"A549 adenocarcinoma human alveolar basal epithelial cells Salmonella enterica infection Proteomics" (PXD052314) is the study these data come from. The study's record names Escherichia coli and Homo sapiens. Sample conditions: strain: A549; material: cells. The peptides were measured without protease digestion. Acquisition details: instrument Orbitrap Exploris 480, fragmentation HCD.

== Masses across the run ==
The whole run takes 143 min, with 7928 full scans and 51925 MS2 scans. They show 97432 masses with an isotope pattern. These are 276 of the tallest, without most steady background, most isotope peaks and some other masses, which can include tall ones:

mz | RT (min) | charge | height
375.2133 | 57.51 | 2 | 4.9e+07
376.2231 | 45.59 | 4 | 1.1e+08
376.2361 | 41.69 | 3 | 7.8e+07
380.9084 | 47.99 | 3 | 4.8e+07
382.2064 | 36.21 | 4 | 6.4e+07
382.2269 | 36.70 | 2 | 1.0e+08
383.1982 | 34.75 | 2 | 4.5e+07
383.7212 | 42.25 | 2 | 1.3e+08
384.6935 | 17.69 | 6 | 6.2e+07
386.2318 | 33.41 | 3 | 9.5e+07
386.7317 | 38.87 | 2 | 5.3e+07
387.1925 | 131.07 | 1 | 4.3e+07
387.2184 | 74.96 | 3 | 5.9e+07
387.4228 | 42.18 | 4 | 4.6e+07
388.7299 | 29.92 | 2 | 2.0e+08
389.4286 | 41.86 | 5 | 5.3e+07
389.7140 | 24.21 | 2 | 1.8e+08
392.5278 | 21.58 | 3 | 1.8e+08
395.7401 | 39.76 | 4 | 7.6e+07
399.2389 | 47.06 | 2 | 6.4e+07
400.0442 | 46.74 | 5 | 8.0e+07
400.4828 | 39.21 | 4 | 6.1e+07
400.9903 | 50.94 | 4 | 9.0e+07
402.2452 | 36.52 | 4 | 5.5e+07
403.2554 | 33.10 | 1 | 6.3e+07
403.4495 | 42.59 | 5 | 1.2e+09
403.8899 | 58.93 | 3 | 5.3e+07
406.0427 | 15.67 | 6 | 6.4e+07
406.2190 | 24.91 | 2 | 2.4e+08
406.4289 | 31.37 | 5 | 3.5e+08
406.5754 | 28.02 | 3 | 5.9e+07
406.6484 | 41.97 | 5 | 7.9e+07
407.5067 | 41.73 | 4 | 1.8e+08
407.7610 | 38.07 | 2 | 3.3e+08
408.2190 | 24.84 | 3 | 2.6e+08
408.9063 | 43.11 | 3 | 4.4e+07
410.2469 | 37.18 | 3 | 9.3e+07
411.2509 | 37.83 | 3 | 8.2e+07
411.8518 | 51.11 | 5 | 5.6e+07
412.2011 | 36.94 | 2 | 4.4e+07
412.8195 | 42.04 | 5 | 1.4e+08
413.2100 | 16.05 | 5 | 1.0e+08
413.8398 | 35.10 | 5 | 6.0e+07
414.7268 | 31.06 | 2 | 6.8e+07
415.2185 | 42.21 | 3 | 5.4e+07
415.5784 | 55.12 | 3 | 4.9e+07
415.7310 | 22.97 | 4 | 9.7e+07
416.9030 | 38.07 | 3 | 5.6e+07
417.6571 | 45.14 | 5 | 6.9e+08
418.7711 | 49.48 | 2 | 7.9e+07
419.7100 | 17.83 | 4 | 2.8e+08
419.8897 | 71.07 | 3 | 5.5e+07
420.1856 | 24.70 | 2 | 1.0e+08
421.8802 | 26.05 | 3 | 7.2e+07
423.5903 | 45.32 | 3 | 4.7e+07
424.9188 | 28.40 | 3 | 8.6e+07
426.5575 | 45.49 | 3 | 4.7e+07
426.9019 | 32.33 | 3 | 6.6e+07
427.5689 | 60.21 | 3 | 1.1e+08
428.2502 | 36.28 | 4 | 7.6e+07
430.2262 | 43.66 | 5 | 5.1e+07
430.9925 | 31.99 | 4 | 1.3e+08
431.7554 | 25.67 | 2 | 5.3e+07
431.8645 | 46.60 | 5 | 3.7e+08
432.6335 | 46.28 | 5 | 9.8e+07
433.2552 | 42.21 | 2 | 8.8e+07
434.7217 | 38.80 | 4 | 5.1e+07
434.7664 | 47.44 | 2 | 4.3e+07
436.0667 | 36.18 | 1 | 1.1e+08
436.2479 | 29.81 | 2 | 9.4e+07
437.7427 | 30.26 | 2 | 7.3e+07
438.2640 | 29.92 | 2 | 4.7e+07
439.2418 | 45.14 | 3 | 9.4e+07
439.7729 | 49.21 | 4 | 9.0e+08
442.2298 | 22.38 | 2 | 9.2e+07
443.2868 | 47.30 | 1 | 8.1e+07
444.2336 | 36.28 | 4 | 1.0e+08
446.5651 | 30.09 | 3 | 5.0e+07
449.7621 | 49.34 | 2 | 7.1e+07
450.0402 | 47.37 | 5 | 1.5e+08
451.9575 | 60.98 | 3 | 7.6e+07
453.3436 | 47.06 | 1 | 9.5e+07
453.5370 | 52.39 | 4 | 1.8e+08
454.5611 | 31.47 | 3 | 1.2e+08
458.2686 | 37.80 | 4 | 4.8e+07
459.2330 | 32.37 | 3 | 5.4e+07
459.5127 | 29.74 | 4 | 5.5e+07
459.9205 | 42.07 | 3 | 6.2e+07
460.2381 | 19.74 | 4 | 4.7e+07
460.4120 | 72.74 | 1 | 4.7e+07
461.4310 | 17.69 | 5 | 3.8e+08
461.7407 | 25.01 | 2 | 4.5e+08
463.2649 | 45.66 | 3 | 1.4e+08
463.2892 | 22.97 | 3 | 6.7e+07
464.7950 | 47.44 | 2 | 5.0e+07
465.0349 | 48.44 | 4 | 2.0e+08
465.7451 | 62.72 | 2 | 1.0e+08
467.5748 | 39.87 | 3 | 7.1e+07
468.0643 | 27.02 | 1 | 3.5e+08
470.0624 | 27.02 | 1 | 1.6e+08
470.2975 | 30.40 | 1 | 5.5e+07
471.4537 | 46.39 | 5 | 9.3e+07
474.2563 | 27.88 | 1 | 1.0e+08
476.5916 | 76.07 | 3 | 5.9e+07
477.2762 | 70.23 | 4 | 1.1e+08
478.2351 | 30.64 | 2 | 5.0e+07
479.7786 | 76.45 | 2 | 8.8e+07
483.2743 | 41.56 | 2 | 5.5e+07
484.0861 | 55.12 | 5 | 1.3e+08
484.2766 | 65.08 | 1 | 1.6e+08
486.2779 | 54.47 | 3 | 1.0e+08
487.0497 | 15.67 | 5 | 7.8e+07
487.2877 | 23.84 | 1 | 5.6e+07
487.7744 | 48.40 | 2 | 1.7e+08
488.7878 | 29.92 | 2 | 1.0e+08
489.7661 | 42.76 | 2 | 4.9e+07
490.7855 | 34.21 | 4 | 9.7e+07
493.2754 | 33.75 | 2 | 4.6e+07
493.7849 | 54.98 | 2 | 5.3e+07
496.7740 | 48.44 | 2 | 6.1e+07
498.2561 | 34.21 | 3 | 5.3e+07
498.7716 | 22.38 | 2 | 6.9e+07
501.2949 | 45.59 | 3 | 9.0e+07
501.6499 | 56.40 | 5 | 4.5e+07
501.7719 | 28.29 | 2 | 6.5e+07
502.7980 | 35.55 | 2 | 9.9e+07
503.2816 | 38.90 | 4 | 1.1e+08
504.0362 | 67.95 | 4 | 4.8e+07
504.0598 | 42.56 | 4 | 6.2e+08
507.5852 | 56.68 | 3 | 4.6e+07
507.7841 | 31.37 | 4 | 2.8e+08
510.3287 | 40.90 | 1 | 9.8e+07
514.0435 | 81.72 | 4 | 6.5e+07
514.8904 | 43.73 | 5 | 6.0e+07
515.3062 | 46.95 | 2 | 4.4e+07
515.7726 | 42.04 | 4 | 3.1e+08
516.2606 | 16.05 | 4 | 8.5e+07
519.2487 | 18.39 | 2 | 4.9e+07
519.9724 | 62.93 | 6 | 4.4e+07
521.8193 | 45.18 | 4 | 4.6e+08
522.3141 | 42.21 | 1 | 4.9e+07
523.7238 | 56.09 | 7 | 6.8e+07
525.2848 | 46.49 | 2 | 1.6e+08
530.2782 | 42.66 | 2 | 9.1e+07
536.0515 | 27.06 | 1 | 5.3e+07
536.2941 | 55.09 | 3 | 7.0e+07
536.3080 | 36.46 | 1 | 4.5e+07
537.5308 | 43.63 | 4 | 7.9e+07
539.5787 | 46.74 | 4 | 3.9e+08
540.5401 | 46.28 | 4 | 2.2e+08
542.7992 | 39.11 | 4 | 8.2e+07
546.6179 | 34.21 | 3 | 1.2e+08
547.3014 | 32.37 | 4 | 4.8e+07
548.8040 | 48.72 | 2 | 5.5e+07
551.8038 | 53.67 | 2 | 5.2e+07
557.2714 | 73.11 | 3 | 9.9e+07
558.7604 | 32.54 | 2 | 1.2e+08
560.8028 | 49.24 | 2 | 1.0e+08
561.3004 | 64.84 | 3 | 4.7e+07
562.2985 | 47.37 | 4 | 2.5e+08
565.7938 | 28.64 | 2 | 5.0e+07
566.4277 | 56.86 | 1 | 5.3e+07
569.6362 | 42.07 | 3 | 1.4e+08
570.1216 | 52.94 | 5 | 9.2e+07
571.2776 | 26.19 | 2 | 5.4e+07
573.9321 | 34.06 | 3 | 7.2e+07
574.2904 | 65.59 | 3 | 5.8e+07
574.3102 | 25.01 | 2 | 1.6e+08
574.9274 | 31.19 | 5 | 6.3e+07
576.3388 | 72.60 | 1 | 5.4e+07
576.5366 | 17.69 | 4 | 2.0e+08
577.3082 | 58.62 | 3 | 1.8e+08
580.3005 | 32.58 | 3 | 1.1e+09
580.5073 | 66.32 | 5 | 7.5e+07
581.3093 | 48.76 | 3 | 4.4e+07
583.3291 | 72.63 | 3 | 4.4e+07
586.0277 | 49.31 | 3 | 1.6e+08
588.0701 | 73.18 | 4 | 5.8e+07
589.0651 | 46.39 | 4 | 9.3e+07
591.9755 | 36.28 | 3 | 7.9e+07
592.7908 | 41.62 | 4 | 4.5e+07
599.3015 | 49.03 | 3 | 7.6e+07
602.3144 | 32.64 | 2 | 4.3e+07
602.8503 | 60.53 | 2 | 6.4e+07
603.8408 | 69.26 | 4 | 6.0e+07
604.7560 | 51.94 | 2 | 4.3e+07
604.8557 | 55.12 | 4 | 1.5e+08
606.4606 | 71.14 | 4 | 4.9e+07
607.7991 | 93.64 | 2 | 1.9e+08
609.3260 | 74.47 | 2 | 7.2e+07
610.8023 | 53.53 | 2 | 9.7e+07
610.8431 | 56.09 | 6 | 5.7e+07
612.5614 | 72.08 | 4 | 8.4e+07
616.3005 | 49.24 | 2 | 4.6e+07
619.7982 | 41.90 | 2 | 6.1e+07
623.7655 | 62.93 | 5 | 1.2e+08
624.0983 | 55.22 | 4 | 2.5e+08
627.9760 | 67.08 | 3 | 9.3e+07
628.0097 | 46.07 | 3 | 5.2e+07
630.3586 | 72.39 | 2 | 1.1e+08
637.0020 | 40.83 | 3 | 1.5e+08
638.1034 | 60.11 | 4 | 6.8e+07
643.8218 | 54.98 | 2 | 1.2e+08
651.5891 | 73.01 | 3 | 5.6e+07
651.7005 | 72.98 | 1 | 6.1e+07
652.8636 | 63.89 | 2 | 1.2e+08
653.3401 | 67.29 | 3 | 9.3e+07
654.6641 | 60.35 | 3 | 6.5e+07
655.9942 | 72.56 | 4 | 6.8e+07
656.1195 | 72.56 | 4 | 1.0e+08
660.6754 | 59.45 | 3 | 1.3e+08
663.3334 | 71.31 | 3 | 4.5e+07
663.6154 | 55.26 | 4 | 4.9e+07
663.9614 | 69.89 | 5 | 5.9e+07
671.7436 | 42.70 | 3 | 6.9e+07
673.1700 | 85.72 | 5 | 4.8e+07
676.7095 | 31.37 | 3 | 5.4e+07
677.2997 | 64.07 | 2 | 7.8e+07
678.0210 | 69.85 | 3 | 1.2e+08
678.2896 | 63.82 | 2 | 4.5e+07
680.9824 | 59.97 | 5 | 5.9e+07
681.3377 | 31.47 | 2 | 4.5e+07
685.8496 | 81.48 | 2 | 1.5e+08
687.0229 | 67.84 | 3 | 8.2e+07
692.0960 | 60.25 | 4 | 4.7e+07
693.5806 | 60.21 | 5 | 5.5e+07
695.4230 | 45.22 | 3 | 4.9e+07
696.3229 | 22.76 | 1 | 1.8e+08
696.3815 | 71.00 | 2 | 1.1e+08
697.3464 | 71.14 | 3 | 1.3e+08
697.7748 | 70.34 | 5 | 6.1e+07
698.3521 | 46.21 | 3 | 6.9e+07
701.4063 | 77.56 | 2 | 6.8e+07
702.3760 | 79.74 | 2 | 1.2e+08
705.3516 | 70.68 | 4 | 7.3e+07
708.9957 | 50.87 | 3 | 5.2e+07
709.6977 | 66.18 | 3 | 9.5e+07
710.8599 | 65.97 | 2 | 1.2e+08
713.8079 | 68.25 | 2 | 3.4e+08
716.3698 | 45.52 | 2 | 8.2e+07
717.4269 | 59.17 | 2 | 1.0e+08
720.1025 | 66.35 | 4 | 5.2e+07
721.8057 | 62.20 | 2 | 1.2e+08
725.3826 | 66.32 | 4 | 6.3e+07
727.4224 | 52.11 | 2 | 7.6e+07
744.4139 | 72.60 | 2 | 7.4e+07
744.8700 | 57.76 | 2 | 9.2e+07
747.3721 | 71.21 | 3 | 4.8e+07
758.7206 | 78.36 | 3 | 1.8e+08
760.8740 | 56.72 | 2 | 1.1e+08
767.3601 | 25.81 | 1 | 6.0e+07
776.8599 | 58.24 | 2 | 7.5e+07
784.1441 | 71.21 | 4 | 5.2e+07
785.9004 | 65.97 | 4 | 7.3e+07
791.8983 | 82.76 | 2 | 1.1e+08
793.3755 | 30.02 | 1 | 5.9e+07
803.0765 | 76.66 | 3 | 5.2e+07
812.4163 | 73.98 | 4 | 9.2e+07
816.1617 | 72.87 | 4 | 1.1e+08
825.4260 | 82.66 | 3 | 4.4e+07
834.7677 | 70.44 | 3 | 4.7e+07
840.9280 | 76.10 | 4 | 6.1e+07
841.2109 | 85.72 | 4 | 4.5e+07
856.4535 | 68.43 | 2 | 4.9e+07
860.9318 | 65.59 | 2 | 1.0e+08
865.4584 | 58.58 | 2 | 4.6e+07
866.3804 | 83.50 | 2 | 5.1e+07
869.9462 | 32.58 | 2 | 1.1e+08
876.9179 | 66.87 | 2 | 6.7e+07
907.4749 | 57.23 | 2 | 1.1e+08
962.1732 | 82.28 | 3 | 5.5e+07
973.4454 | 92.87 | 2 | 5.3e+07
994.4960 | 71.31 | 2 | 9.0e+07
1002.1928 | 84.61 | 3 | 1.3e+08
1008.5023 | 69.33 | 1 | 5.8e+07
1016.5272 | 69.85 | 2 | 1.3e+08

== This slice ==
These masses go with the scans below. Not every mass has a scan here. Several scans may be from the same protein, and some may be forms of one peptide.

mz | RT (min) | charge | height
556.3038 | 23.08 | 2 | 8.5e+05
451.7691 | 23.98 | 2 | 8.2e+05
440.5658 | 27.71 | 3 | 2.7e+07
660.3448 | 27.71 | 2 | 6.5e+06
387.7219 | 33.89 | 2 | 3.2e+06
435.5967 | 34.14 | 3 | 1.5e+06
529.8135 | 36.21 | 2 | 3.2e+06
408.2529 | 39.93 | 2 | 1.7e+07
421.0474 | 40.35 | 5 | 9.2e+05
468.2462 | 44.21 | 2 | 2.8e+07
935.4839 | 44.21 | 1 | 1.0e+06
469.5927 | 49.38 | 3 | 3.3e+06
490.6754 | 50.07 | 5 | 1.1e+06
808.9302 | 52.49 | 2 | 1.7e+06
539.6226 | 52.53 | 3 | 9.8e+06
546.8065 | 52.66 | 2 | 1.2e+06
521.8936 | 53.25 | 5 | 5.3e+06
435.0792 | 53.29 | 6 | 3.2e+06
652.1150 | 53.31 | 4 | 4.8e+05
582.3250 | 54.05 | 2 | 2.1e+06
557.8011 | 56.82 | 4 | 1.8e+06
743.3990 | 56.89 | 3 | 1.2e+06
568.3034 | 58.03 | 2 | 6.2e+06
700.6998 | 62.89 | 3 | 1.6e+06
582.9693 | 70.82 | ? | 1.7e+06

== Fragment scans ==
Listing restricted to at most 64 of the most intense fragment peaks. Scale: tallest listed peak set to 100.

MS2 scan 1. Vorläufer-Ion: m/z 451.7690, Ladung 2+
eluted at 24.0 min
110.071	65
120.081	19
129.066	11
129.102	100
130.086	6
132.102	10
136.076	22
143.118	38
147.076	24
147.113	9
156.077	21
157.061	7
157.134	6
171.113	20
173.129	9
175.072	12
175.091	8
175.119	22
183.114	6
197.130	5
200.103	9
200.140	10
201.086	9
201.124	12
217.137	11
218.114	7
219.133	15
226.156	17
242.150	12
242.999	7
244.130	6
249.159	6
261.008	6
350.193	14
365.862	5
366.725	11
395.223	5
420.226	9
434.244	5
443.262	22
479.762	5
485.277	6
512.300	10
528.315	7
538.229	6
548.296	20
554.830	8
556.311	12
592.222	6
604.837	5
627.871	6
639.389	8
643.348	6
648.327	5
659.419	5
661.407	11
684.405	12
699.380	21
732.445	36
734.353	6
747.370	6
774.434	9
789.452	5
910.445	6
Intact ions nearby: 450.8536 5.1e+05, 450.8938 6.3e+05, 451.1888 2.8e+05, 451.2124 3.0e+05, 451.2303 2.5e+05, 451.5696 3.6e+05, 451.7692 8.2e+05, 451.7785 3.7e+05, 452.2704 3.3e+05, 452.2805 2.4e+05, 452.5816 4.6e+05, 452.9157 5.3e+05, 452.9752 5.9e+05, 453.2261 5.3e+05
First choice: KDAGLAKSI
Reliability: 0.90
Annotated peaks: 132.102 is y1, 201.124 is y2-H2O, 219.133 is y2, 244.130 is b2, 443.262 is precursor-NH3²⁺, 485.277 is b5, 528.315 is a6, 556.311 is b6, 659.419 is y7, 684.405 is b7, 774.434 is y8

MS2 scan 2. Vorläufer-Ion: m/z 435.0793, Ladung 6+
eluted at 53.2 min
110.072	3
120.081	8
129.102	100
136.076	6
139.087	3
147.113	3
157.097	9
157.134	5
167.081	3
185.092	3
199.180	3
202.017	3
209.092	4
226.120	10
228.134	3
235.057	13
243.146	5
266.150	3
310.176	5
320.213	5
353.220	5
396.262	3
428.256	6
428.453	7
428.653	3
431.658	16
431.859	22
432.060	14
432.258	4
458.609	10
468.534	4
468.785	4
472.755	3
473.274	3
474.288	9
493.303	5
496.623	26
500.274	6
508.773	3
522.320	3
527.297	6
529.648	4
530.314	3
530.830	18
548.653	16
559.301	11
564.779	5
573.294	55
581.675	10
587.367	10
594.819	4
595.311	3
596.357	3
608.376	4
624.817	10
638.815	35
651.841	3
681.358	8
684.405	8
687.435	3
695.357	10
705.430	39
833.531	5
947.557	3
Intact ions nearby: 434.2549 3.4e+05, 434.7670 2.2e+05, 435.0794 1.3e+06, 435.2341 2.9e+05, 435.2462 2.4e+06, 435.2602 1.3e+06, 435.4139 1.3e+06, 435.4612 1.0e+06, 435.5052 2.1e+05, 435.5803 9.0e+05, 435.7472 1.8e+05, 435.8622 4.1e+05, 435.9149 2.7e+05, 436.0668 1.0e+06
First choice: GVSNFNRRQLEMILNKPGLKYK
Reliability: 0.90
Annotated peaks: 120.081 is imm F, 129.102 is a2, 136.076 is imm Y, 139.087 is b2-H2O, 147.113 is y1, 157.097 is b2, 226.120 is b3-H2O, 310.176 is y2, 353.220 is y6²⁺, 396.262 is internal-KPGL, 474.288 is y8²⁺, 522.320 is y9-NH3²⁺, 527.297 is internal-RQLE, 530.830 is y9²⁺, 587.367 is y10²⁺, 608.376 is y5, 705.430 is y6, 833.531 is y7

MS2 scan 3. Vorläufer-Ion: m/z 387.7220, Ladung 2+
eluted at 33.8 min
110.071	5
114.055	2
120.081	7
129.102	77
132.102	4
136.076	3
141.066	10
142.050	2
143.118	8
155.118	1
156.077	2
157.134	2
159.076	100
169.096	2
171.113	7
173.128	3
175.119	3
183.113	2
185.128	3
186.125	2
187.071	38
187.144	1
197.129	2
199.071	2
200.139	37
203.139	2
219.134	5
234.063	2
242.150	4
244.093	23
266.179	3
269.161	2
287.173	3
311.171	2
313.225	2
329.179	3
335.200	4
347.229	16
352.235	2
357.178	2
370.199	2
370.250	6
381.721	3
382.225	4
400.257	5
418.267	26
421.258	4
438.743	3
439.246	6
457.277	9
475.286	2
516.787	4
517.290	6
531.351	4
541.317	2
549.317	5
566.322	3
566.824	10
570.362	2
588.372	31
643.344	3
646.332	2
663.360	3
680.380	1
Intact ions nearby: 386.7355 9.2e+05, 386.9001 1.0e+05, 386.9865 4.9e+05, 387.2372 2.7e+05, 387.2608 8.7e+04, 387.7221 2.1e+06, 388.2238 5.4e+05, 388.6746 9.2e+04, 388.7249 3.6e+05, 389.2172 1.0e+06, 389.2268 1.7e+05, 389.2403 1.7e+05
Against scan 1, the neutral mass is about 128.09 Da lighter. The peaks in common include that scan's y1 and y2. Shifted by that mass: scan 1's b5 to 357.178 (b4 here).
First choice: DAGLAKSI
Reliability: 0.99
Annotated peaks: 132.102 is y1, 143.118 is internal-GL-CO, 157.134 is internal-LA-CO, 159.076 is a2, 171.113 is internal-GL, 185.128 is internal-LA, 187.071 is b2, 200.139 is internal-AK, 219.134 is y2, 242.150 is internal-AGL, 244.093 is b3, 266.179 is y5²⁺, 269.161 is internal-AKS-H2O, 287.173 is internal-AKS, 313.225 is internal-LAK, 347.229 is y3, 357.178 is b4, 400.257 is y4-H2O, 418.267 is y4, 531.351 is y5, 570.362 is y6-H2O, 588.372 is y6, 643.344 is b7

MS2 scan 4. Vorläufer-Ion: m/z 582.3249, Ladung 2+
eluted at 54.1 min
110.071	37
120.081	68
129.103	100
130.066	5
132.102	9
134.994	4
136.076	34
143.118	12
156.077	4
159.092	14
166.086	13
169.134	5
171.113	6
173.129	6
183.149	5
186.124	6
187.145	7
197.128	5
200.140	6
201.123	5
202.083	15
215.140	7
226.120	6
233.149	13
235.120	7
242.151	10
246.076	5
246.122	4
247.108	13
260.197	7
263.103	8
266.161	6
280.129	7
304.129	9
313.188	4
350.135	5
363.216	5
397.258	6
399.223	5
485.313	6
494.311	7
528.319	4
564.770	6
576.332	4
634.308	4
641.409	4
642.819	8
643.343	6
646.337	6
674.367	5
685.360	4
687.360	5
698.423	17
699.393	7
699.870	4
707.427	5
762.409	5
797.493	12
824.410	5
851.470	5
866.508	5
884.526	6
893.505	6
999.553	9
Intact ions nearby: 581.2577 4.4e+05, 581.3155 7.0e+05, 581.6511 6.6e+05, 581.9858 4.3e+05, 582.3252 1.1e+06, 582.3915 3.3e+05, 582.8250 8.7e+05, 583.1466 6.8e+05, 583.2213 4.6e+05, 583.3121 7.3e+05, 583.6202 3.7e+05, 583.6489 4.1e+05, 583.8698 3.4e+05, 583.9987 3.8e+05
First choice: AGLAKSIGVSNF
Reliability: 0.99
Annotated peaks: 120.081 is imm F, 166.086 is y1, 242.151 is b3, 263.103 is y2-NH3, 280.129 is y2, 313.188 is b4, 350.135 is y3-NH3, 528.319 is b6, 641.409 is b7, 698.423 is b8, 797.493 is b9, 851.470 is y8, 866.508 is b10-H2O, 884.526 is b10

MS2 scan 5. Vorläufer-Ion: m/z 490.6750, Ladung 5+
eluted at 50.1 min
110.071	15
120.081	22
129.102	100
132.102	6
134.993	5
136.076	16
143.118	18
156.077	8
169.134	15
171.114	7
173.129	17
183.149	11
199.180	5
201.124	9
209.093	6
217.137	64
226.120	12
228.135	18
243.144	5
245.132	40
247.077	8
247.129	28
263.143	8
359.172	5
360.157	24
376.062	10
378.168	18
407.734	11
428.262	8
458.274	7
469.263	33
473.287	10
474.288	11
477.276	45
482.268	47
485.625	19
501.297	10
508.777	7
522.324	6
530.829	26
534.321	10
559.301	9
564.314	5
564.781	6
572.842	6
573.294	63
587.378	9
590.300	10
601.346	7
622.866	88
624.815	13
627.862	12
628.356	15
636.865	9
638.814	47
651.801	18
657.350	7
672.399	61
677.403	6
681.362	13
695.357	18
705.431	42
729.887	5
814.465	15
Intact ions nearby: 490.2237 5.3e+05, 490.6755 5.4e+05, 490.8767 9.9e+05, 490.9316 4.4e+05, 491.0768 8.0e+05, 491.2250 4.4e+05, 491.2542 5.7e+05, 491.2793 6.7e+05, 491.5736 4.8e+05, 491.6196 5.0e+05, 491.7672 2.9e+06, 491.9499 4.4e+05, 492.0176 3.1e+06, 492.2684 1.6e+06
Relative to scan 2, the neutral mass is about 156.09 Da lighter. Shared peaks include that scan's y6, y8²⁺, y9²⁺ and y10²⁺.
First choice: SNFNRRQLEMILNKPGLKYK
Reliability: 0.90
Annotated peaks: 120.081 is imm F, 129.102 is y1-H2O, 136.076 is imm Y, 474.288 is y8²⁺, 508.777 is b8²⁺, 530.829 is y9²⁺, 564.781 is b9-NH3²⁺, 573.294 is b9²⁺, 587.378 is y10²⁺, 638.814 is b10²⁺, 695.357 is b11²⁺, 705.431 is y6

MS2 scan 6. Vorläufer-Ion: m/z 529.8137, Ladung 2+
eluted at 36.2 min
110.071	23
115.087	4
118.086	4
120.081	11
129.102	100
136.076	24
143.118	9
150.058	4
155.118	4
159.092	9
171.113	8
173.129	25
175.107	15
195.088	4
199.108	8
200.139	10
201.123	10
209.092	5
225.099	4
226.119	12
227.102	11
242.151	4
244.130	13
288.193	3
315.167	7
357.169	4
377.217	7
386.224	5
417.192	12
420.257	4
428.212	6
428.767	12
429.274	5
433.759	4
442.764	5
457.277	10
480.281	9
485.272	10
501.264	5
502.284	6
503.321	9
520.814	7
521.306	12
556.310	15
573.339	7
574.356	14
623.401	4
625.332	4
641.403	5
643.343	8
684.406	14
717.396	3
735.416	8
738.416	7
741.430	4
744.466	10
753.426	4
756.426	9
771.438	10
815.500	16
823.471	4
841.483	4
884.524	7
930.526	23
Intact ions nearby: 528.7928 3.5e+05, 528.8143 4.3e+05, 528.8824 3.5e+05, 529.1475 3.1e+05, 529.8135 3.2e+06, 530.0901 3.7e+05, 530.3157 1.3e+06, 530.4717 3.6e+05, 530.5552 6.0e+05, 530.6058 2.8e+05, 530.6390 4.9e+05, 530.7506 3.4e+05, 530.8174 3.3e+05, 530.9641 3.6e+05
Against scan 1, this peptide measures about 156.09 Da heavier. The peaks in common include that scan's b2, b5, b6 and b7. Moved by the same mass: that scan's y1 to 288.193 (y3 here), y7 to 815.500 (y9 here), y8 to 930.526 (y10 here).
First choice: KDAGLAKSIGV
Reliability: 0.99
Annotated peaks: 118.086 is y1, 175.107 is y2, 226.119 is b2-H2O, 227.102 is b2-NH3, 242.151 is internal-AGL, 244.130 is b2, 288.193 is y3, 315.167 is b3, 377.217 is b8-H2O²⁺, 386.224 is b8²⁺, 433.759 is b9-H2O²⁺, 442.764 is b9²⁺, 457.277 is a5, 485.272 is b5, 503.321 is y5, 520.814 is precursor-H2O²⁺, 521.306 is precursor-NH3²⁺, 556.310 is b6, 574.356 is y6, 684.406 is b7, 744.466 is y8, 753.426 is b8-H2O, 771.438 is b8, 815.500 is y9, 884.524 is b9, 930.526 is y10

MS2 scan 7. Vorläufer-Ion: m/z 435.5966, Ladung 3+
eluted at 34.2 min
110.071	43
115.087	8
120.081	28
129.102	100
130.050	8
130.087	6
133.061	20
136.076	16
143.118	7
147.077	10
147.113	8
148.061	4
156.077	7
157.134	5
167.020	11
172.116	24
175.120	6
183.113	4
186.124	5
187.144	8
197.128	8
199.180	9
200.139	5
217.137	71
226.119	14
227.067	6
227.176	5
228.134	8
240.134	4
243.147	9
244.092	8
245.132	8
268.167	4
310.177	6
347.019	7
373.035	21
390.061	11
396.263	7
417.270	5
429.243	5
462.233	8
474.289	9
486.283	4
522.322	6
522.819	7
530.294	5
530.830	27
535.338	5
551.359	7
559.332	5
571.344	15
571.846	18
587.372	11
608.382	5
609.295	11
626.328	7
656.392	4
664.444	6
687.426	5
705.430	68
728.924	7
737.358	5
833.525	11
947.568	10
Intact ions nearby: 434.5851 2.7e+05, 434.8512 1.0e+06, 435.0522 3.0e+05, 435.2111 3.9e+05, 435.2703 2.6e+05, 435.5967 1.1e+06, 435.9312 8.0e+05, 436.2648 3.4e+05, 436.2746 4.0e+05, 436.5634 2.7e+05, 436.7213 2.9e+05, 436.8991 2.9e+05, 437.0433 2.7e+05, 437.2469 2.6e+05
Relative to scan 5, this peptide measures about 1144.57 Da lighter. Shared peaks include scan 5's y6, y8²⁺, y9²⁺ and y10²⁺.
First choice: MILNKPGLKYK
Reliability: 0.99
Annotated peaks: 129.102 is y1-H2O, 130.087 is y1-NH3, 136.076 is imm Y, 147.077 is y2-NH3²⁺, 147.113 is y1, 217.137 is a2, 245.132 is b2, 268.167 is internal-PGL, 310.177 is y2, 396.263 is internal-KPGL, 417.270 is y7²⁺, 474.289 is y8²⁺, 522.322 is y9-NH3²⁺, 522.819 is y9-NH3²⁺ M+1, 530.830 is y9²⁺, 551.359 is y4, 587.372 is y10²⁺, 608.382 is y5, 705.430 is y6, 833.525 is y7, 947.568 is y8

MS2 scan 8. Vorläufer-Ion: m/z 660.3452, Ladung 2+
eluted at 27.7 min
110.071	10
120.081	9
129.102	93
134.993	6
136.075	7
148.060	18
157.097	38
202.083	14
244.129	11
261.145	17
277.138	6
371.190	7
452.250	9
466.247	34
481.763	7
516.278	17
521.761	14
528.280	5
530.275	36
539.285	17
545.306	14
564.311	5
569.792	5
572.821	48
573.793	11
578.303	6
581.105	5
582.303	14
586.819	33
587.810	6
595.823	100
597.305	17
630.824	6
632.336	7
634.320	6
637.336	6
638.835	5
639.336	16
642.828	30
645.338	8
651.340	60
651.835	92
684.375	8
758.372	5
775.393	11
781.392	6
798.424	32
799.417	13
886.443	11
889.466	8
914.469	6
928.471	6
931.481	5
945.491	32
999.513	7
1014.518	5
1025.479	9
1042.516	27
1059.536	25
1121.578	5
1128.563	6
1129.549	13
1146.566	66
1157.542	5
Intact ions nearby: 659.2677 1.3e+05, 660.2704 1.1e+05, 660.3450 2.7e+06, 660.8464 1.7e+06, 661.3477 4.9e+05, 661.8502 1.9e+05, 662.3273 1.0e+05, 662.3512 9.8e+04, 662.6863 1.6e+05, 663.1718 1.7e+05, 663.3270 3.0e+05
First choice: GVSNFNRRQLE
Reliability: 0.99
Annotated peaks: 120.081 is imm F, 129.102 is a2, 148.060 is y1, 157.097 is b2, 202.083 is internal-SN, 244.129 is b3, 261.145 is y2, 371.190 is y3-H2O, 466.247 is b8²⁺, 481.763 is y7²⁺, 521.761 is b9-NH3²⁺, 528.280 is y4-NH3, 530.275 is b9²⁺, 545.306 is y4, 578.303 is b10-NH3²⁺, 582.303 is y9²⁺, 586.819 is b10²⁺, 651.340 is precursor-H2O²⁺, 651.835 is precursor-NH3²⁺, 684.375 is y5-NH3, 775.393 is b7, 798.424 is y6-NH3, 931.481 is b8, 945.491 is y7-NH3, 1042.516 is b9-NH3, 1059.536 is b9, 1146.566 is y9-NH3

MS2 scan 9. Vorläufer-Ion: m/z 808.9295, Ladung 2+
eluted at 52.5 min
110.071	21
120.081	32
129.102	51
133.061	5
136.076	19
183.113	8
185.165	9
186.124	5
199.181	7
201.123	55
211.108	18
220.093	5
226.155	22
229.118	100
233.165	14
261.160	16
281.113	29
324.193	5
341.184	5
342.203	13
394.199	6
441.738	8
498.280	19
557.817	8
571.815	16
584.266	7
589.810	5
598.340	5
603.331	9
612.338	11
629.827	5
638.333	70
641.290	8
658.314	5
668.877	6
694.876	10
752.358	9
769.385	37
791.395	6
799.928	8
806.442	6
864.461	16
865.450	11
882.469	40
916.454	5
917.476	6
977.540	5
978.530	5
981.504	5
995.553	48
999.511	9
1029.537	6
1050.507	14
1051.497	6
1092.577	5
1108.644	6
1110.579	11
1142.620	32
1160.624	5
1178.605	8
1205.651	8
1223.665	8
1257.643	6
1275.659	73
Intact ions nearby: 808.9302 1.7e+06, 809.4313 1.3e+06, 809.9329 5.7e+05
First choice: EVIPKDENGKILFD
Reliability: 0.99
Annotated peaks: 120.081 is imm F, 186.124 is internal-GK, 201.123 is a2, 211.108 is b2-H2O, 226.155 is internal-PK, 229.118 is b2, 233.165 is internal-LF-CO, 261.160 is internal-LF, 281.113 is y2, 324.193 is b3-H2O, 341.184 is internal-PKD, 342.203 is b3, 394.199 is y3, 584.266 is internal-PKDEN, 589.810 is y10²⁺, 603.331 is b11-H2O²⁺, 612.338 is b11²⁺, 638.333 is y11²⁺, 641.290 is internal-PKDENG, 668.877 is b12²⁺, 694.876 is y12²⁺, 799.928 is precursor-H2O²⁺, 806.442 is y7, 917.476 is y8-H2O, 1050.507 is y9, 1092.577 is b10-H2O, 1110.579 is b10, 1178.605 is y10, 1205.651 is b11-H2O, 1223.665 is b11, 1257.643 is y11-H2O, 1275.659 is y11

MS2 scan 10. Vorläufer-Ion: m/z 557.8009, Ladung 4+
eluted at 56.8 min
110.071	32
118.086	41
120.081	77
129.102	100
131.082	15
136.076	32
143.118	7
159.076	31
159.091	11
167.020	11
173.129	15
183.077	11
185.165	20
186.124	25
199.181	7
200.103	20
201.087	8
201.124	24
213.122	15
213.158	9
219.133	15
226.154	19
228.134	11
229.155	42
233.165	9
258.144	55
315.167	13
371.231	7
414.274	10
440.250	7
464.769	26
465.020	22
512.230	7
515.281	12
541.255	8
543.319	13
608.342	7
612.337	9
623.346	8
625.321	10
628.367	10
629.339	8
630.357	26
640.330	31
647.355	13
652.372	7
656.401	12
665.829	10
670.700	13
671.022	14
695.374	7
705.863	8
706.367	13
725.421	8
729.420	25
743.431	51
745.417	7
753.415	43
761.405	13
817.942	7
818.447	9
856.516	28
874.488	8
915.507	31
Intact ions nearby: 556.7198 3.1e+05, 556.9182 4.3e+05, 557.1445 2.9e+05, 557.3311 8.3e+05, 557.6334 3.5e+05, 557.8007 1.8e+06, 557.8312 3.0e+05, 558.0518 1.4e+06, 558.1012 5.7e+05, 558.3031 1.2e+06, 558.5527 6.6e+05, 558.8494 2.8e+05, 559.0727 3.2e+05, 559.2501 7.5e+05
First choice: KPGEEVIPKDENGKILFDTV
Reliability: 0.90
Annotated peaks: 118.086 is y1, 120.081 is imm F, 201.124 is y2-H2O, 219.133 is y2, 226.154 is b2, 541.255 is b5, 612.337 is a6, 625.321 is internal-PGEEVI, 640.330 is b6, 670.700 is b18³⁺, 725.421 is a7, 753.415 is b7, 761.405 is b14²⁺, 817.942 is b15²⁺, 818.447 is b15²⁺ M+1, 874.488 is b16²⁺
Further peaks fit a co-eluting peptide: SAVISLEGKPL (2+, m/z 557.33): 159.076 is b2, 229.155 is y2, 258.144 is b3, 371.231 is b4, 414.274 is y4, 656.401 is y6, 743.431 is y7, 856.516 is y8

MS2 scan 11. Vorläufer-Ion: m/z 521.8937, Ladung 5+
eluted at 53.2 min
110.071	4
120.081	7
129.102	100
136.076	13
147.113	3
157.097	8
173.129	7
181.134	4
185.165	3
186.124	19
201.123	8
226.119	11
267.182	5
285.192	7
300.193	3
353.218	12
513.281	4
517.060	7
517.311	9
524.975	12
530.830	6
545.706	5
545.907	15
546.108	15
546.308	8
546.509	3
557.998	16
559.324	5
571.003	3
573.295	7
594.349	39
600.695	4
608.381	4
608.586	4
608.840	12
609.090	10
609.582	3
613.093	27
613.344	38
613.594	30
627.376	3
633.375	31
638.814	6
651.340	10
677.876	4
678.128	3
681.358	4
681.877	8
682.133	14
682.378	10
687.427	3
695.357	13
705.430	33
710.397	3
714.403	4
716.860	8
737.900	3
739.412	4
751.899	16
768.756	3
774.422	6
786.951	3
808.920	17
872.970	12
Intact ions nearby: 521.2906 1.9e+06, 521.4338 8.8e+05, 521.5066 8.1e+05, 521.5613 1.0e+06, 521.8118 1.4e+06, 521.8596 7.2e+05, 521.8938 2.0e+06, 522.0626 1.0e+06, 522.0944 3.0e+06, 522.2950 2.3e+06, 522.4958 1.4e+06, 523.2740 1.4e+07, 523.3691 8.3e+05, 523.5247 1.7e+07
The same neutral mass as scan 2, at another charge and at about the same time. Shared peaks include that scan's b2, y1, y5, y6, y6²⁺ and y9²⁺.
First choice: GVSNFNRRQLEMILNKPGLKYK
Reliability: 0.90
Annotated peaks: 120.081 is imm F, 129.102 is a2, 136.076 is imm Y, 147.113 is y1, 157.097 is b2, 226.119 is b3-H2O, 353.218 is y6²⁺, 530.830 is y9²⁺, 559.324 is internal-PGLKY, 608.381 is y5, 651.340 is b11²⁺, 705.430 is y6, 716.860 is b12²⁺

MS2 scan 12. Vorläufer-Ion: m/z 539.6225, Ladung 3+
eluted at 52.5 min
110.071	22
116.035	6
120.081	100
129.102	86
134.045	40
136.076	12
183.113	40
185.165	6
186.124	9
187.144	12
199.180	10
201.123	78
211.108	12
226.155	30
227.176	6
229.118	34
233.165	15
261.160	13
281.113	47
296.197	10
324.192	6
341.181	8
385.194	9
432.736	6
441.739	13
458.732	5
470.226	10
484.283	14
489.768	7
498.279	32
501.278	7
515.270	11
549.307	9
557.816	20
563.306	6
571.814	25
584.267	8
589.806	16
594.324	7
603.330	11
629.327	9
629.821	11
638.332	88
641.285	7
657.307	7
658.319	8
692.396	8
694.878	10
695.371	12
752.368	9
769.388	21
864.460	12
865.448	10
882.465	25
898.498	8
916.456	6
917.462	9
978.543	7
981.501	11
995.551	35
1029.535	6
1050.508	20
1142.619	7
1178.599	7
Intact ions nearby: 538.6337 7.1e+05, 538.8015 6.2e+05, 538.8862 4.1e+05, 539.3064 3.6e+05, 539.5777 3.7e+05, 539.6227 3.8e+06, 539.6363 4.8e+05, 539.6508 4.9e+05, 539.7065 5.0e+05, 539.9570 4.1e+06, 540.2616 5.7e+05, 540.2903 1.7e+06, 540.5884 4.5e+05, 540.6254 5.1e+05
Same neutral mass as scan 9, at another charge and at about the same time. Shared peaks include scan 9's b2, y2, y9, y10, y10²⁺, y11²⁺ and y12²⁺.
First choice: EVIPKDENGKILFD
Reliability: 0.99
Annotated peaks: 116.035 is y1-H2O, 120.081 is imm F, 134.045 is y1, 186.124 is internal-GK, 199.180 is internal-IL-CO, 201.123 is a2, 211.108 is b2-H2O, 226.155 is internal-PK, 227.176 is internal-IL, 229.118 is b2, 233.165 is internal-LF-CO, 261.160 is internal-LF, 281.113 is y2, 324.192 is b3-H2O, 341.181 is internal-PKD, 470.226 is internal-PKDE, 584.267 is internal-PKDEN, 589.806 is y10²⁺, 603.330 is b11-H2O²⁺, 629.327 is y11-H2O²⁺, 629.821 is y11-NH3²⁺, 638.332 is y11²⁺, 641.285 is internal-PKDENG, 692.396 is y6, 694.878 is y12²⁺, 1050.508 is y9, 1178.599 is y10

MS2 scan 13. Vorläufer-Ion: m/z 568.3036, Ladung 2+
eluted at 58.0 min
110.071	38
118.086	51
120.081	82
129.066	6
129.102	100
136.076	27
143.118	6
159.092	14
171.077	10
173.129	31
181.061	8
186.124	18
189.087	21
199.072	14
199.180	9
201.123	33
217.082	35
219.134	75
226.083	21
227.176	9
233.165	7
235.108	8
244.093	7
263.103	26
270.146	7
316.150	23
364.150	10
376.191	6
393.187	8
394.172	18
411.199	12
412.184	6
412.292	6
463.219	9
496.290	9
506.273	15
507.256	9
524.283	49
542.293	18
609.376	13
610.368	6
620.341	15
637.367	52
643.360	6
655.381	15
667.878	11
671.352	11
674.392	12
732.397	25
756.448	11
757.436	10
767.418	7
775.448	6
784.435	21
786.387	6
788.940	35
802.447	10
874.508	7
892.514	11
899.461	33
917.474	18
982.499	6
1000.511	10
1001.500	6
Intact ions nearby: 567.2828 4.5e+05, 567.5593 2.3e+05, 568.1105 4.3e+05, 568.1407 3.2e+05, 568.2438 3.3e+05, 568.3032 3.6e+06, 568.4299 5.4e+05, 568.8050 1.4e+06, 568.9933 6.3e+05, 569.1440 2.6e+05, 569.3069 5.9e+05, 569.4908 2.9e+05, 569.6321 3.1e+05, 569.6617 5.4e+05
First choice: ENGKILFDTV
Reliability: 0.99
Annotated peaks: 118.086 is y1, 120.081 is imm F, 186.124 is internal-GK, 189.087 is internal-DT-CO, 199.072 is internal-DT-H2O, 199.180 is internal-IL-CO, 201.123 is y2-H2O, 217.082 is internal-DT, 219.134 is y2, 226.083 is b2-H2O, 227.176 is internal-IL, 235.108 is internal-FD-CO, 244.093 is b2, 263.103 is internal-FD, 316.150 is y3-H2O, 364.150 is internal-FDT, 411.199 is b4-H2O, 412.184 is b4-NH3, 412.292 is internal-GKIL, 463.219 is y4-H2O, 524.283 is b5-H2O, 542.293 is b5, 637.367 is b6-H2O, 655.381 is b6, 784.435 is b7-H2O, 802.447 is b7, 874.508 is y8-H2O, 892.514 is y8, 899.461 is b8-H2O, 917.474 is b8, 1000.511 is b9-H2O, 1001.500 is b9-NH3

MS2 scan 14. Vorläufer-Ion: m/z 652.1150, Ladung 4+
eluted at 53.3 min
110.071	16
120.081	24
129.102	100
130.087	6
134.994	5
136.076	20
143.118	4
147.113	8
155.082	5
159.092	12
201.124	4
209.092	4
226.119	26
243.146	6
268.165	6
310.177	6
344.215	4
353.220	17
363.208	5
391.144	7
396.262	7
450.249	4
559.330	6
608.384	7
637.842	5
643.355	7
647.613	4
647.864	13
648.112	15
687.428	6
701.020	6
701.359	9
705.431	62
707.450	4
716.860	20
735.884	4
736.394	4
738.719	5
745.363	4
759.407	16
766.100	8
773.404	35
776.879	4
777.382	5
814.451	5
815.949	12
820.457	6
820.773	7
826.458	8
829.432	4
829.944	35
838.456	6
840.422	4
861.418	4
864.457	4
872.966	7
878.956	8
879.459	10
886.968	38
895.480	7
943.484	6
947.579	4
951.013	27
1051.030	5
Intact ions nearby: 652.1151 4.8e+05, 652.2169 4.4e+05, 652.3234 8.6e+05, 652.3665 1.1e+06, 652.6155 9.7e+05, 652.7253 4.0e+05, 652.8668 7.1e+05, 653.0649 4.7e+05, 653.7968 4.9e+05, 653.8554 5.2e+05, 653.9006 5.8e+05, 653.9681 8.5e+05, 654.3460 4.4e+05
The same neutral mass as scan 11, at another charge and at about the same time. Shared peaks include that scan's b12²⁺, y1, y5, y6 and y6²⁺.
First choice: GVSNFNRRQLEMILNKPGLKYK
Reliability: 0.90
Annotated peaks: 120.081 is imm F, 129.102 is a2, 130.087 is y1-NH3, 136.076 is imm Y, 147.113 is y1, 155.082 is internal-PG, 226.119 is b3-H2O, 243.146 is internal-NK, 268.165 is internal-PGL, 310.177 is y2, 353.220 is y6²⁺, 396.262 is internal-KPGL, 608.384 is y5, 647.613 is precursor-H2O⁴⁺, 647.864 is precursor-NH3⁴⁺, 648.112 is precursor-NH3⁴⁺ M+1, 705.431 is y6, 716.860 is b12²⁺, 766.100 is b20³⁺, 773.404 is b13²⁺, 820.457 is b21³⁺, 829.944 is b14²⁺, 886.968 is b15²⁺, 947.579 is y8, 951.013 is b16²⁺

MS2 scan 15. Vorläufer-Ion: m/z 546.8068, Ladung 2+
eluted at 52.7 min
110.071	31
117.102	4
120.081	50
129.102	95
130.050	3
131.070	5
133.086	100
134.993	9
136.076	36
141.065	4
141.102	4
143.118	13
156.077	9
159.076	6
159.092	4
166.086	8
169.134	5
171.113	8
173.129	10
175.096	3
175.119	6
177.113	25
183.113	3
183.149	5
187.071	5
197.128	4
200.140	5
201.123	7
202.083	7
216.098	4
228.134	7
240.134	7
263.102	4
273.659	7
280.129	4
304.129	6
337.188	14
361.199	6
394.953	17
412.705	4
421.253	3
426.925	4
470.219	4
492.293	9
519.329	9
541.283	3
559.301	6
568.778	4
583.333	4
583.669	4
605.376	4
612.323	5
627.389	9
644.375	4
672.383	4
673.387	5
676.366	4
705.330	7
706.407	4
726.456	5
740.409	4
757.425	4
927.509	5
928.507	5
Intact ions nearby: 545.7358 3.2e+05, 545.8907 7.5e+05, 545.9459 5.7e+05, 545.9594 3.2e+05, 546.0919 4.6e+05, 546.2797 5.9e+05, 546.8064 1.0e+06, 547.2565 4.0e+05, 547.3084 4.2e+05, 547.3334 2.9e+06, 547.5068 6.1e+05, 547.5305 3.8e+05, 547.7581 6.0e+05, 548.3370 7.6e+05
Compared with scan 4, the neutral mass is about 71.04 Da lighter. The peaks in common include that scan's y1 and y2. Shifted by that mass: that scan's b3 to 171.113 (b2 here), b8 to 627.389 (b7 here), b9 to 726.456 (b8 here).
First choice: GLAKSIGVSNF
Reliability: 0.98
Annotated peaks: 120.081 is imm F, 143.118 is a2, 166.086 is y1, 171.113 is b2, 263.102 is y2-NH3, 280.129 is y2, 627.389 is b7, 726.456 is b8, 927.509 is b10, 928.507 is b10 M+1

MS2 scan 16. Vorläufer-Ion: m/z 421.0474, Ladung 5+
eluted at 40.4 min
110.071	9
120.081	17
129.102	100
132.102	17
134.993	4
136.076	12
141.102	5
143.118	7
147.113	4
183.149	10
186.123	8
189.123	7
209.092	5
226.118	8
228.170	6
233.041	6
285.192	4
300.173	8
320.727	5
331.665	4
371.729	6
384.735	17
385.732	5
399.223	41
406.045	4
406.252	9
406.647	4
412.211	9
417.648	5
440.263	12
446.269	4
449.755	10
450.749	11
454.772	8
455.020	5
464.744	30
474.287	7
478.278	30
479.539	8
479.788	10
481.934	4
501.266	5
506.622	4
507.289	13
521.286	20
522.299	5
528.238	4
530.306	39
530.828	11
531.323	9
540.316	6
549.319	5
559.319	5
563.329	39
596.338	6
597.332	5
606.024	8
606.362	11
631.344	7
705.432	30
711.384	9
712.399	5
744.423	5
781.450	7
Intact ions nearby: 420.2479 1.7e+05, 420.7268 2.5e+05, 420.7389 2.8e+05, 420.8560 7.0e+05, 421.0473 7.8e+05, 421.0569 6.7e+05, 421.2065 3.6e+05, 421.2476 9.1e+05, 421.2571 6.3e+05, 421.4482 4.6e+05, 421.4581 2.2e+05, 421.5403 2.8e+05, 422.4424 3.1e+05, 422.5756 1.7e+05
Compared with scan 5, the neutral mass is about 348.14 Da lighter. Recurring here: scan 5's y6, y8²⁺ and y9²⁺. Shifted by that mass, divided by the ion's charge: scan 5's b9²⁺ to 399.223 (b6²⁺ here), b10²⁺ to 464.744 (b7²⁺ here), b11²⁺ to 521.286 (b8²⁺ here).
First choice: NRRQLEMILNKPGLKYK
Reliability: 0.90
Annotated peaks: 129.102 is y1-H2O, 136.076 is imm Y, 147.113 is y1, 399.223 is b6²⁺, 464.744 is b7²⁺, 474.287 is y8²⁺, 521.286 is b8²⁺, 530.828 is y9²⁺, 705.432 is y6

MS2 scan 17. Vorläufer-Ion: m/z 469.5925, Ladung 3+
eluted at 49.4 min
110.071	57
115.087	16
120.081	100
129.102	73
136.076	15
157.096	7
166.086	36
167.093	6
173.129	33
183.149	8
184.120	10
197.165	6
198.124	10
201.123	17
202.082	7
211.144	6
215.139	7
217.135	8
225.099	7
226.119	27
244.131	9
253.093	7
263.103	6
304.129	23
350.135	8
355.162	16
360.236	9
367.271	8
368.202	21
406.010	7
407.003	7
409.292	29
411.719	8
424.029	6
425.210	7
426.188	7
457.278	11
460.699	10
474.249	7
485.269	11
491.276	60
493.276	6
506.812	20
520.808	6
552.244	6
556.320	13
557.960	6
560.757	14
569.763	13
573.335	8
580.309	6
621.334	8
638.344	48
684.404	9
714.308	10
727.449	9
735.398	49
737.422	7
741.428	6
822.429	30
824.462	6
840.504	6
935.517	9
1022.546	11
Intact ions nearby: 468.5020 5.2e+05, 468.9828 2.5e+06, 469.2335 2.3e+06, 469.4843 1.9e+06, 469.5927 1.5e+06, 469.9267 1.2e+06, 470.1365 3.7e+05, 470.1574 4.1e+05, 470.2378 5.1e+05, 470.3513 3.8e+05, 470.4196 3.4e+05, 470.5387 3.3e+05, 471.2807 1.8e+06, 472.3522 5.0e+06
Against scan 6, this peptide measures about 348.14 Da heavier. The peaks in common include scan 6's b2, b5 and b7.
First choice: KDAGLAKSIGVSNF
Reliability: 0.90
Annotated peaks: 120.081 is imm F, 166.086 is y1, 226.119 is b2-H2O, 244.131 is b2, 263.103 is y2-NH3, 350.135 is y3-NH3, 355.162 is b4-NH3, 457.278 is a5, 485.269 is b5, 520.808 is b11²⁺, 621.334 is b13²⁺, 684.404 is b7
Further peaks fit a co-eluting peptide: PQELMDHSISPFMRKG (4+, m/z 468.98): 360.236 is y3, 491.276 is y4, 638.344 is y5, 714.308 is b6, 735.398 is y6, 822.429 is y7, 935.517 is y8, 1022.546 is y9

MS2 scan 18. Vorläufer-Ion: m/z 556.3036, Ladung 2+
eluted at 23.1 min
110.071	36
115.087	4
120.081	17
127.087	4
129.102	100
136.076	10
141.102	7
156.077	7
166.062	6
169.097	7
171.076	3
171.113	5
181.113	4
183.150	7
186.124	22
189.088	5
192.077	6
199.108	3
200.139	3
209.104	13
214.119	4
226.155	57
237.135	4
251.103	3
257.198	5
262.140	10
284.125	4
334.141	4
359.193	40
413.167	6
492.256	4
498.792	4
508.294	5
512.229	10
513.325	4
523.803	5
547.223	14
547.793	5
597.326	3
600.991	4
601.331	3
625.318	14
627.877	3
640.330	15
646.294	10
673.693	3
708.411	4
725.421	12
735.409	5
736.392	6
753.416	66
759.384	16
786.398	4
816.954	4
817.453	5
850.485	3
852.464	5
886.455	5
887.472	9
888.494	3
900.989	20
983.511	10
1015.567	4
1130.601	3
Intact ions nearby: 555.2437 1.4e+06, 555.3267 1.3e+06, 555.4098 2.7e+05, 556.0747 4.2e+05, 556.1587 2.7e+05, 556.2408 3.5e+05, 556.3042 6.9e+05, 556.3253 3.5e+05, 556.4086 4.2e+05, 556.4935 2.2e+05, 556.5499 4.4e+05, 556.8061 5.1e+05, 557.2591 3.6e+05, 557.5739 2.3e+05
Against scan 10, the neutral mass is about 1116.58 Da lighter. The peaks in common include scan 10's b2, b6 and b7.
First choice: KPGEEVIPKD
Reliability: 0.99
Annotated peaks: 226.155 is b2, 262.140 is y2, 284.125 is internal-PGE, 359.193 is y3, 413.167 is internal-PGEE, 492.256 is y9²⁺, 547.793 is precursor-NH3²⁺, 625.318 is internal-PGEEVI, 640.330 is b6, 725.421 is a7, 735.409 is b7-H2O, 736.392 is b7-NH3, 753.416 is b7, 886.455 is y8, 983.511 is y9

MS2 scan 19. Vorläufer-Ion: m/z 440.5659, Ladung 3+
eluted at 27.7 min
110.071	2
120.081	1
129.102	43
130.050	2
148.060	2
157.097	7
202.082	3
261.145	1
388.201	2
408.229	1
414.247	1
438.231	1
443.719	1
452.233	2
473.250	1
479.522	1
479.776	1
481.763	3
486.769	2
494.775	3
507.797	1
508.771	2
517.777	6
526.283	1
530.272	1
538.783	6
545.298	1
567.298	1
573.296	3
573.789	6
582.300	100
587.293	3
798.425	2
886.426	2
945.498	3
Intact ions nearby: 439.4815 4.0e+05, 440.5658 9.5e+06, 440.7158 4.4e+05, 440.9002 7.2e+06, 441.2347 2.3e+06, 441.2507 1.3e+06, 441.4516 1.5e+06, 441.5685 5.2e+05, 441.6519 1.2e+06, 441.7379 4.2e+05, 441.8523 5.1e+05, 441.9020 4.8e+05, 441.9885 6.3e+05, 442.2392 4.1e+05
The same neutral mass as scan 8, at another charge and at about the same time. The peaks in common include scan 8's b2, b9²⁺, y1, y2, y4, y7²⁺ and y9²⁺.
First choice: GVSNFNRRQLE
Reliability: 0.99
Annotated peaks: 120.081 is imm F, 129.102 is a2, 130.050 is y1-H2O, 148.060 is y1, 157.097 is b2, 202.082 is internal-SN, 261.145 is y2, 388.201 is b7²⁺, 408.229 is y6²⁺, 473.250 is y7-NH3²⁺, 481.763 is y7²⁺, 530.272 is b9²⁺, 538.783 is y8²⁺, 545.298 is y4, 573.296 is y9-H2O²⁺, 573.789 is y9-NH3²⁺, 582.300 is y9²⁺, 798.425 is y6-NH3, 945.498 is y7-NH3

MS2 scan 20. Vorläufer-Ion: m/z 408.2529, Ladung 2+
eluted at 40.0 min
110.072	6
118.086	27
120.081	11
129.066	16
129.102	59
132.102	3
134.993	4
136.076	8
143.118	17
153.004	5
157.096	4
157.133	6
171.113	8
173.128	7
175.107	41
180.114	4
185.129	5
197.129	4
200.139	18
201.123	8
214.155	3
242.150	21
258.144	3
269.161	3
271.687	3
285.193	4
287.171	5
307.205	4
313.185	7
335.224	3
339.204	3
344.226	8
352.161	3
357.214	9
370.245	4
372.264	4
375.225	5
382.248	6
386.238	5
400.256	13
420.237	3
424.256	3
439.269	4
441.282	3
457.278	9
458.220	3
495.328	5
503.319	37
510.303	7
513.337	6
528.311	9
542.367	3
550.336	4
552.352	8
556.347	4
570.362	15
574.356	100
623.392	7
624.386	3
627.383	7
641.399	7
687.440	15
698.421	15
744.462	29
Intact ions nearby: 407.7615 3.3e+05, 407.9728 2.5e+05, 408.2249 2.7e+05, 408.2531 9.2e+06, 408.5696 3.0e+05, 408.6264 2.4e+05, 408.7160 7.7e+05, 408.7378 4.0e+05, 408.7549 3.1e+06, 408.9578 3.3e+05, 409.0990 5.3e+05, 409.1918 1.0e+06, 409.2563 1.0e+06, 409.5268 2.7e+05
Against scan 6, the neutral mass is about 243.12 Da lighter. Recurring here: that scan's y1, y2, y5, y6 and y8. Moved by the same mass: that scan's b5 to 242.150 (b3 here), b6 to 313.185 (b4 here), b7 to 441.282 (b5 here), b8 to 528.311 (b6 here), b9 to 641.399 (b7 here).
First choice: AGLAKSIGV
Reliability: 0.99
Annotated peaks: 118.086 is y1, 129.066 is b2, 143.118 is internal-GL-CO, 157.096 is y2-H2O, 157.133 is internal-LA-CO, 171.113 is internal-GL, 173.128 is internal-SI-CO, 175.107 is y2, 185.129 is internal-LA, 200.139 is internal-AK, 201.123 is internal-SI, 214.155 is a3, 242.150 is b3, 258.144 is internal-SIG, 269.161 is internal-AKS-H2O, 285.193 is a4, 287.171 is internal-AKS, 313.185 is b4, 344.226 is y7²⁺, 357.214 is y4-H2O, 370.245 is internal-GLAK, 375.225 is y4, 386.238 is internal-KSIG, 400.256 is internal-LAKS, 424.256 is b5-NH3, 441.282 is b5, 503.319 is y5, 510.303 is b6-H2O, 528.311 is b6, 556.347 is y6-H2O, 574.356 is y6, 623.392 is b7-H2O, 641.399 is b7, 687.440 is y7, 698.421 is b8, 744.462 is y8

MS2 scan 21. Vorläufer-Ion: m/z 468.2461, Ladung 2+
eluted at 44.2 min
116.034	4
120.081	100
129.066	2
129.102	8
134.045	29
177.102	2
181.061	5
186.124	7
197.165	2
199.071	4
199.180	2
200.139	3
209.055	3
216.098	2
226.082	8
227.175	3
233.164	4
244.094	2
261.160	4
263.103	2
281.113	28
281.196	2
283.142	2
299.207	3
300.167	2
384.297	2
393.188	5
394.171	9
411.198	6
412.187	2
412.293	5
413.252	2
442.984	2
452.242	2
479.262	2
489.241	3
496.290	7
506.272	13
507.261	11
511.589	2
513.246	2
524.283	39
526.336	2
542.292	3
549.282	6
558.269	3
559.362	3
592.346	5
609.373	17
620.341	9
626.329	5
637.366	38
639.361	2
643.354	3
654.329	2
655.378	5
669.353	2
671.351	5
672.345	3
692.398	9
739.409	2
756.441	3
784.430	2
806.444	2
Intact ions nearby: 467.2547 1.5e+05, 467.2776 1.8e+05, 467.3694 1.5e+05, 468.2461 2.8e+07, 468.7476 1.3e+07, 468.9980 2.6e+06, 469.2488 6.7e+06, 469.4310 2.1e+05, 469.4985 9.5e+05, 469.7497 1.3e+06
Relative to scan 13, the neutral mass is about 200.11 Da lighter. Recurring here: scan 13's b2, b5 and b6. Moved by the same mass: scan 13's y8 to 692.398 (y6 here).
First choice: ENGKILFD
Reliability: 0.99
Annotated peaks: 116.034 is y1-H2O, 120.081 is imm F, 134.045 is y1, 186.124 is internal-GK, 199.180 is internal-IL-CO, 216.098 is a2, 226.082 is b2-H2O, 227.175 is internal-IL, 233.164 is internal-LF-CO, 244.094 is b2, 261.160 is internal-LF, 263.103 is y2-H2O, 281.113 is y2, 299.207 is internal-GKI, 300.167 is internal-NGK, 411.198 is b4-H2O, 412.187 is b4-NH3, 412.293 is internal-GKIL, 413.252 is internal-NGKI, 524.283 is b5-H2O, 542.292 is b5, 637.366 is b6-H2O, 655.378 is b6, 692.398 is y6, 784.430 is b7-H2O, 806.444 is y7

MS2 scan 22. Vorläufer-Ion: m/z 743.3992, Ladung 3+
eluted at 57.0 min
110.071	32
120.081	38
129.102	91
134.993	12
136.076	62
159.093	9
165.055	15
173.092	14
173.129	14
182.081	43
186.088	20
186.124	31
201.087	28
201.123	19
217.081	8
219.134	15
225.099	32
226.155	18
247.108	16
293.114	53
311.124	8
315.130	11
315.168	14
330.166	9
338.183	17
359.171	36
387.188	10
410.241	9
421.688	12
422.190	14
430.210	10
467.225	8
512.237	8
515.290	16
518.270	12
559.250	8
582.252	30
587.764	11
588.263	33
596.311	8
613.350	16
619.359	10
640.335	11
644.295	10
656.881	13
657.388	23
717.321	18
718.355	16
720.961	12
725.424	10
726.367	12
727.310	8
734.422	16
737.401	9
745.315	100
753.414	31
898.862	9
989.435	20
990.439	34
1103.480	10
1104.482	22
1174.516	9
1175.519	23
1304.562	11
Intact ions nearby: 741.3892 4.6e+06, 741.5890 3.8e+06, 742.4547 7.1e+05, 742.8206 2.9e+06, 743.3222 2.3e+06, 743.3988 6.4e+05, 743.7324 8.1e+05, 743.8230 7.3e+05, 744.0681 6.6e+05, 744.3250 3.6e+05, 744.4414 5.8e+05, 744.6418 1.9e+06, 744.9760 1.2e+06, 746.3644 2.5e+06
The same neutral mass as scan 10, in a different charge state and at about the same time. The peaks in common include that scan's b2, b6, b7 and y2.
First choice: KPGEEVIPKDENGKILFDTV
Reliability: 0.60
Annotated peaks: 120.081 is imm F, 201.123 is y2-H2O, 219.134 is y2, 226.155 is b2, 640.335 is b6, 725.424 is a7, 737.401 is precursor-H2O³⁺, 753.414 is b7
Further peaks fit a co-eluting peptide: SHLEDYPFNAEY (2+, m/z 742.82): 182.081 is y1, 225.099 is b2, 311.124 is y2, 338.183 is b3, 467.225 is b4, 582.252 is b5, 745.315 is b6, 989.435 is b8, 1103.480 is b9, 1174.516 is b10

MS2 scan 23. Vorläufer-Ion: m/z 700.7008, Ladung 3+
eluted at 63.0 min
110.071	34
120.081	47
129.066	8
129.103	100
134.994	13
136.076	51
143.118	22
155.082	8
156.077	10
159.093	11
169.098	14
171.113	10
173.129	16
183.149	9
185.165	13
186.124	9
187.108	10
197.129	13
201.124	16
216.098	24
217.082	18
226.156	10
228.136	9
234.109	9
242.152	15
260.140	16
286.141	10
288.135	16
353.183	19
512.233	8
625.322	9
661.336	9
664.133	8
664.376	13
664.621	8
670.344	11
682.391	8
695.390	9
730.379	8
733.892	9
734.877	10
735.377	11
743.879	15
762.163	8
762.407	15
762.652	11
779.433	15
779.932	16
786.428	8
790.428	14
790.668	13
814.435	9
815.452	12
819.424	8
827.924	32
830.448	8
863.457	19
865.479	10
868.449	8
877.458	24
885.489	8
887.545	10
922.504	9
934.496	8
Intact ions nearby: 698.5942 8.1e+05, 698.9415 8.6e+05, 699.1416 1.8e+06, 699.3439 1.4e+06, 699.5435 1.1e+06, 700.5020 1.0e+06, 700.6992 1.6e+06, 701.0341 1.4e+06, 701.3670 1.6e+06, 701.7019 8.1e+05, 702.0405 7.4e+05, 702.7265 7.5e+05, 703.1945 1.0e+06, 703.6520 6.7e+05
First choice: PGEEVIPKDENGKILFDTV
Reliability: 0.60
Annotated peaks: 120.081 is imm F, 155.082 is b2, 201.124 is y2-H2O, 512.233 is b5, 625.322 is b6, 786.428 is y14-NH3²⁺

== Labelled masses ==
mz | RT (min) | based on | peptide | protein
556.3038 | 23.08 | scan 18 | KPGEEVIPKD | AKR1C1 (or a close relative)
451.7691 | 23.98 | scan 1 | KDAGLAKSI | AKR1C1 (or a close relative)
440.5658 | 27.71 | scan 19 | GVSNFNRRQLE | AKR1C1 (or a close relative)
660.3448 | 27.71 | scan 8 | GVSNFNRRQLE | AKR1C1 (or a close relative)
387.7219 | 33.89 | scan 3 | DAGLAKSI | AKR1C1 (or a close relative)
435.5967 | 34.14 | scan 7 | MILNKPGLKYK | AKR1C1 (or a close relative)
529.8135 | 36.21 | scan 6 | KDAGLAKSIGV | AKR1C1 (or a close relative)
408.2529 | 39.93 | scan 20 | AGLAKSIGV | AKR1C1 (or a close relative)
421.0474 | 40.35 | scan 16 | NRRQLEMILNKPGLKYK | AKR1C1 (or a close relative)
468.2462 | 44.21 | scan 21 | ENGKILFD | AKR1C1 (or a close relative)
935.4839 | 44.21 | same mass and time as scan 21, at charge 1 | ENGKILFD | AKR1C1 (or a close relative)
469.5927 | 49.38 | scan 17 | KDAGLAKSIGVSNF | AKR1C1 (or a close relative)
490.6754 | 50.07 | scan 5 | SNFNRRQLEMILNKPGLKYK | AKR1C1 (or a close relative)
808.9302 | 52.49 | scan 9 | EVIPKDENGKILFD | AKR1C1 (or a close relative)
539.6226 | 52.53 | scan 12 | EVIPKDENGKILFD | AKR1C1 (or a close relative)
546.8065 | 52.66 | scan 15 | GLAKSIGVSNF | AKR1C1 (or a close relative)
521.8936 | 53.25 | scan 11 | GVSNFNRRQLEMILNKPGLKYK | AKR1C1 (or a close relative)
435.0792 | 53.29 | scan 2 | GVSNFNRRQLEMILNKPGLKYK | AKR1C1 (or a close relative)
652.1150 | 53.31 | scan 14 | GVSNFNRRQLEMILNKPGLKYK | AKR1C1 (or a close relative)
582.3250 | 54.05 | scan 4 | AGLAKSIGVSNF | AKR1C1 (or a close relative)
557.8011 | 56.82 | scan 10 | KPGEEVIPKDENGKILFDTV | AKR1C1 (or a close relative)
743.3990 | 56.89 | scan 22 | KPGEEVIPKDENGKILFDTV (uncertain) | AKR1C1 (or a close relative), if the peptide is right
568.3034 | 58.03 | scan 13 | ENGKILFDTV | AKR1C1 (or a close relative)
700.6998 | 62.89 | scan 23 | PGEEVIPKDENGKILFDTV (uncertain) | AKR1C1 (or a close relative), if the peptide is right
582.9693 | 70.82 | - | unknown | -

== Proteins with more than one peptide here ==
- Scans 1, 2, 3, 4, 5, 6, 7, 8, 9, 10, 11, 12, 13, 14, 15, 16, 17, 18, 19, 20 and 21: 17 peptides of Aldo-keto reductase family 1 member C1 (AKR1C1, Q04828). These scans cover residues 123-142 and 155-185 of its 323 residues. Each could also come from a close relative. Scans 22 and 23 may belong here too.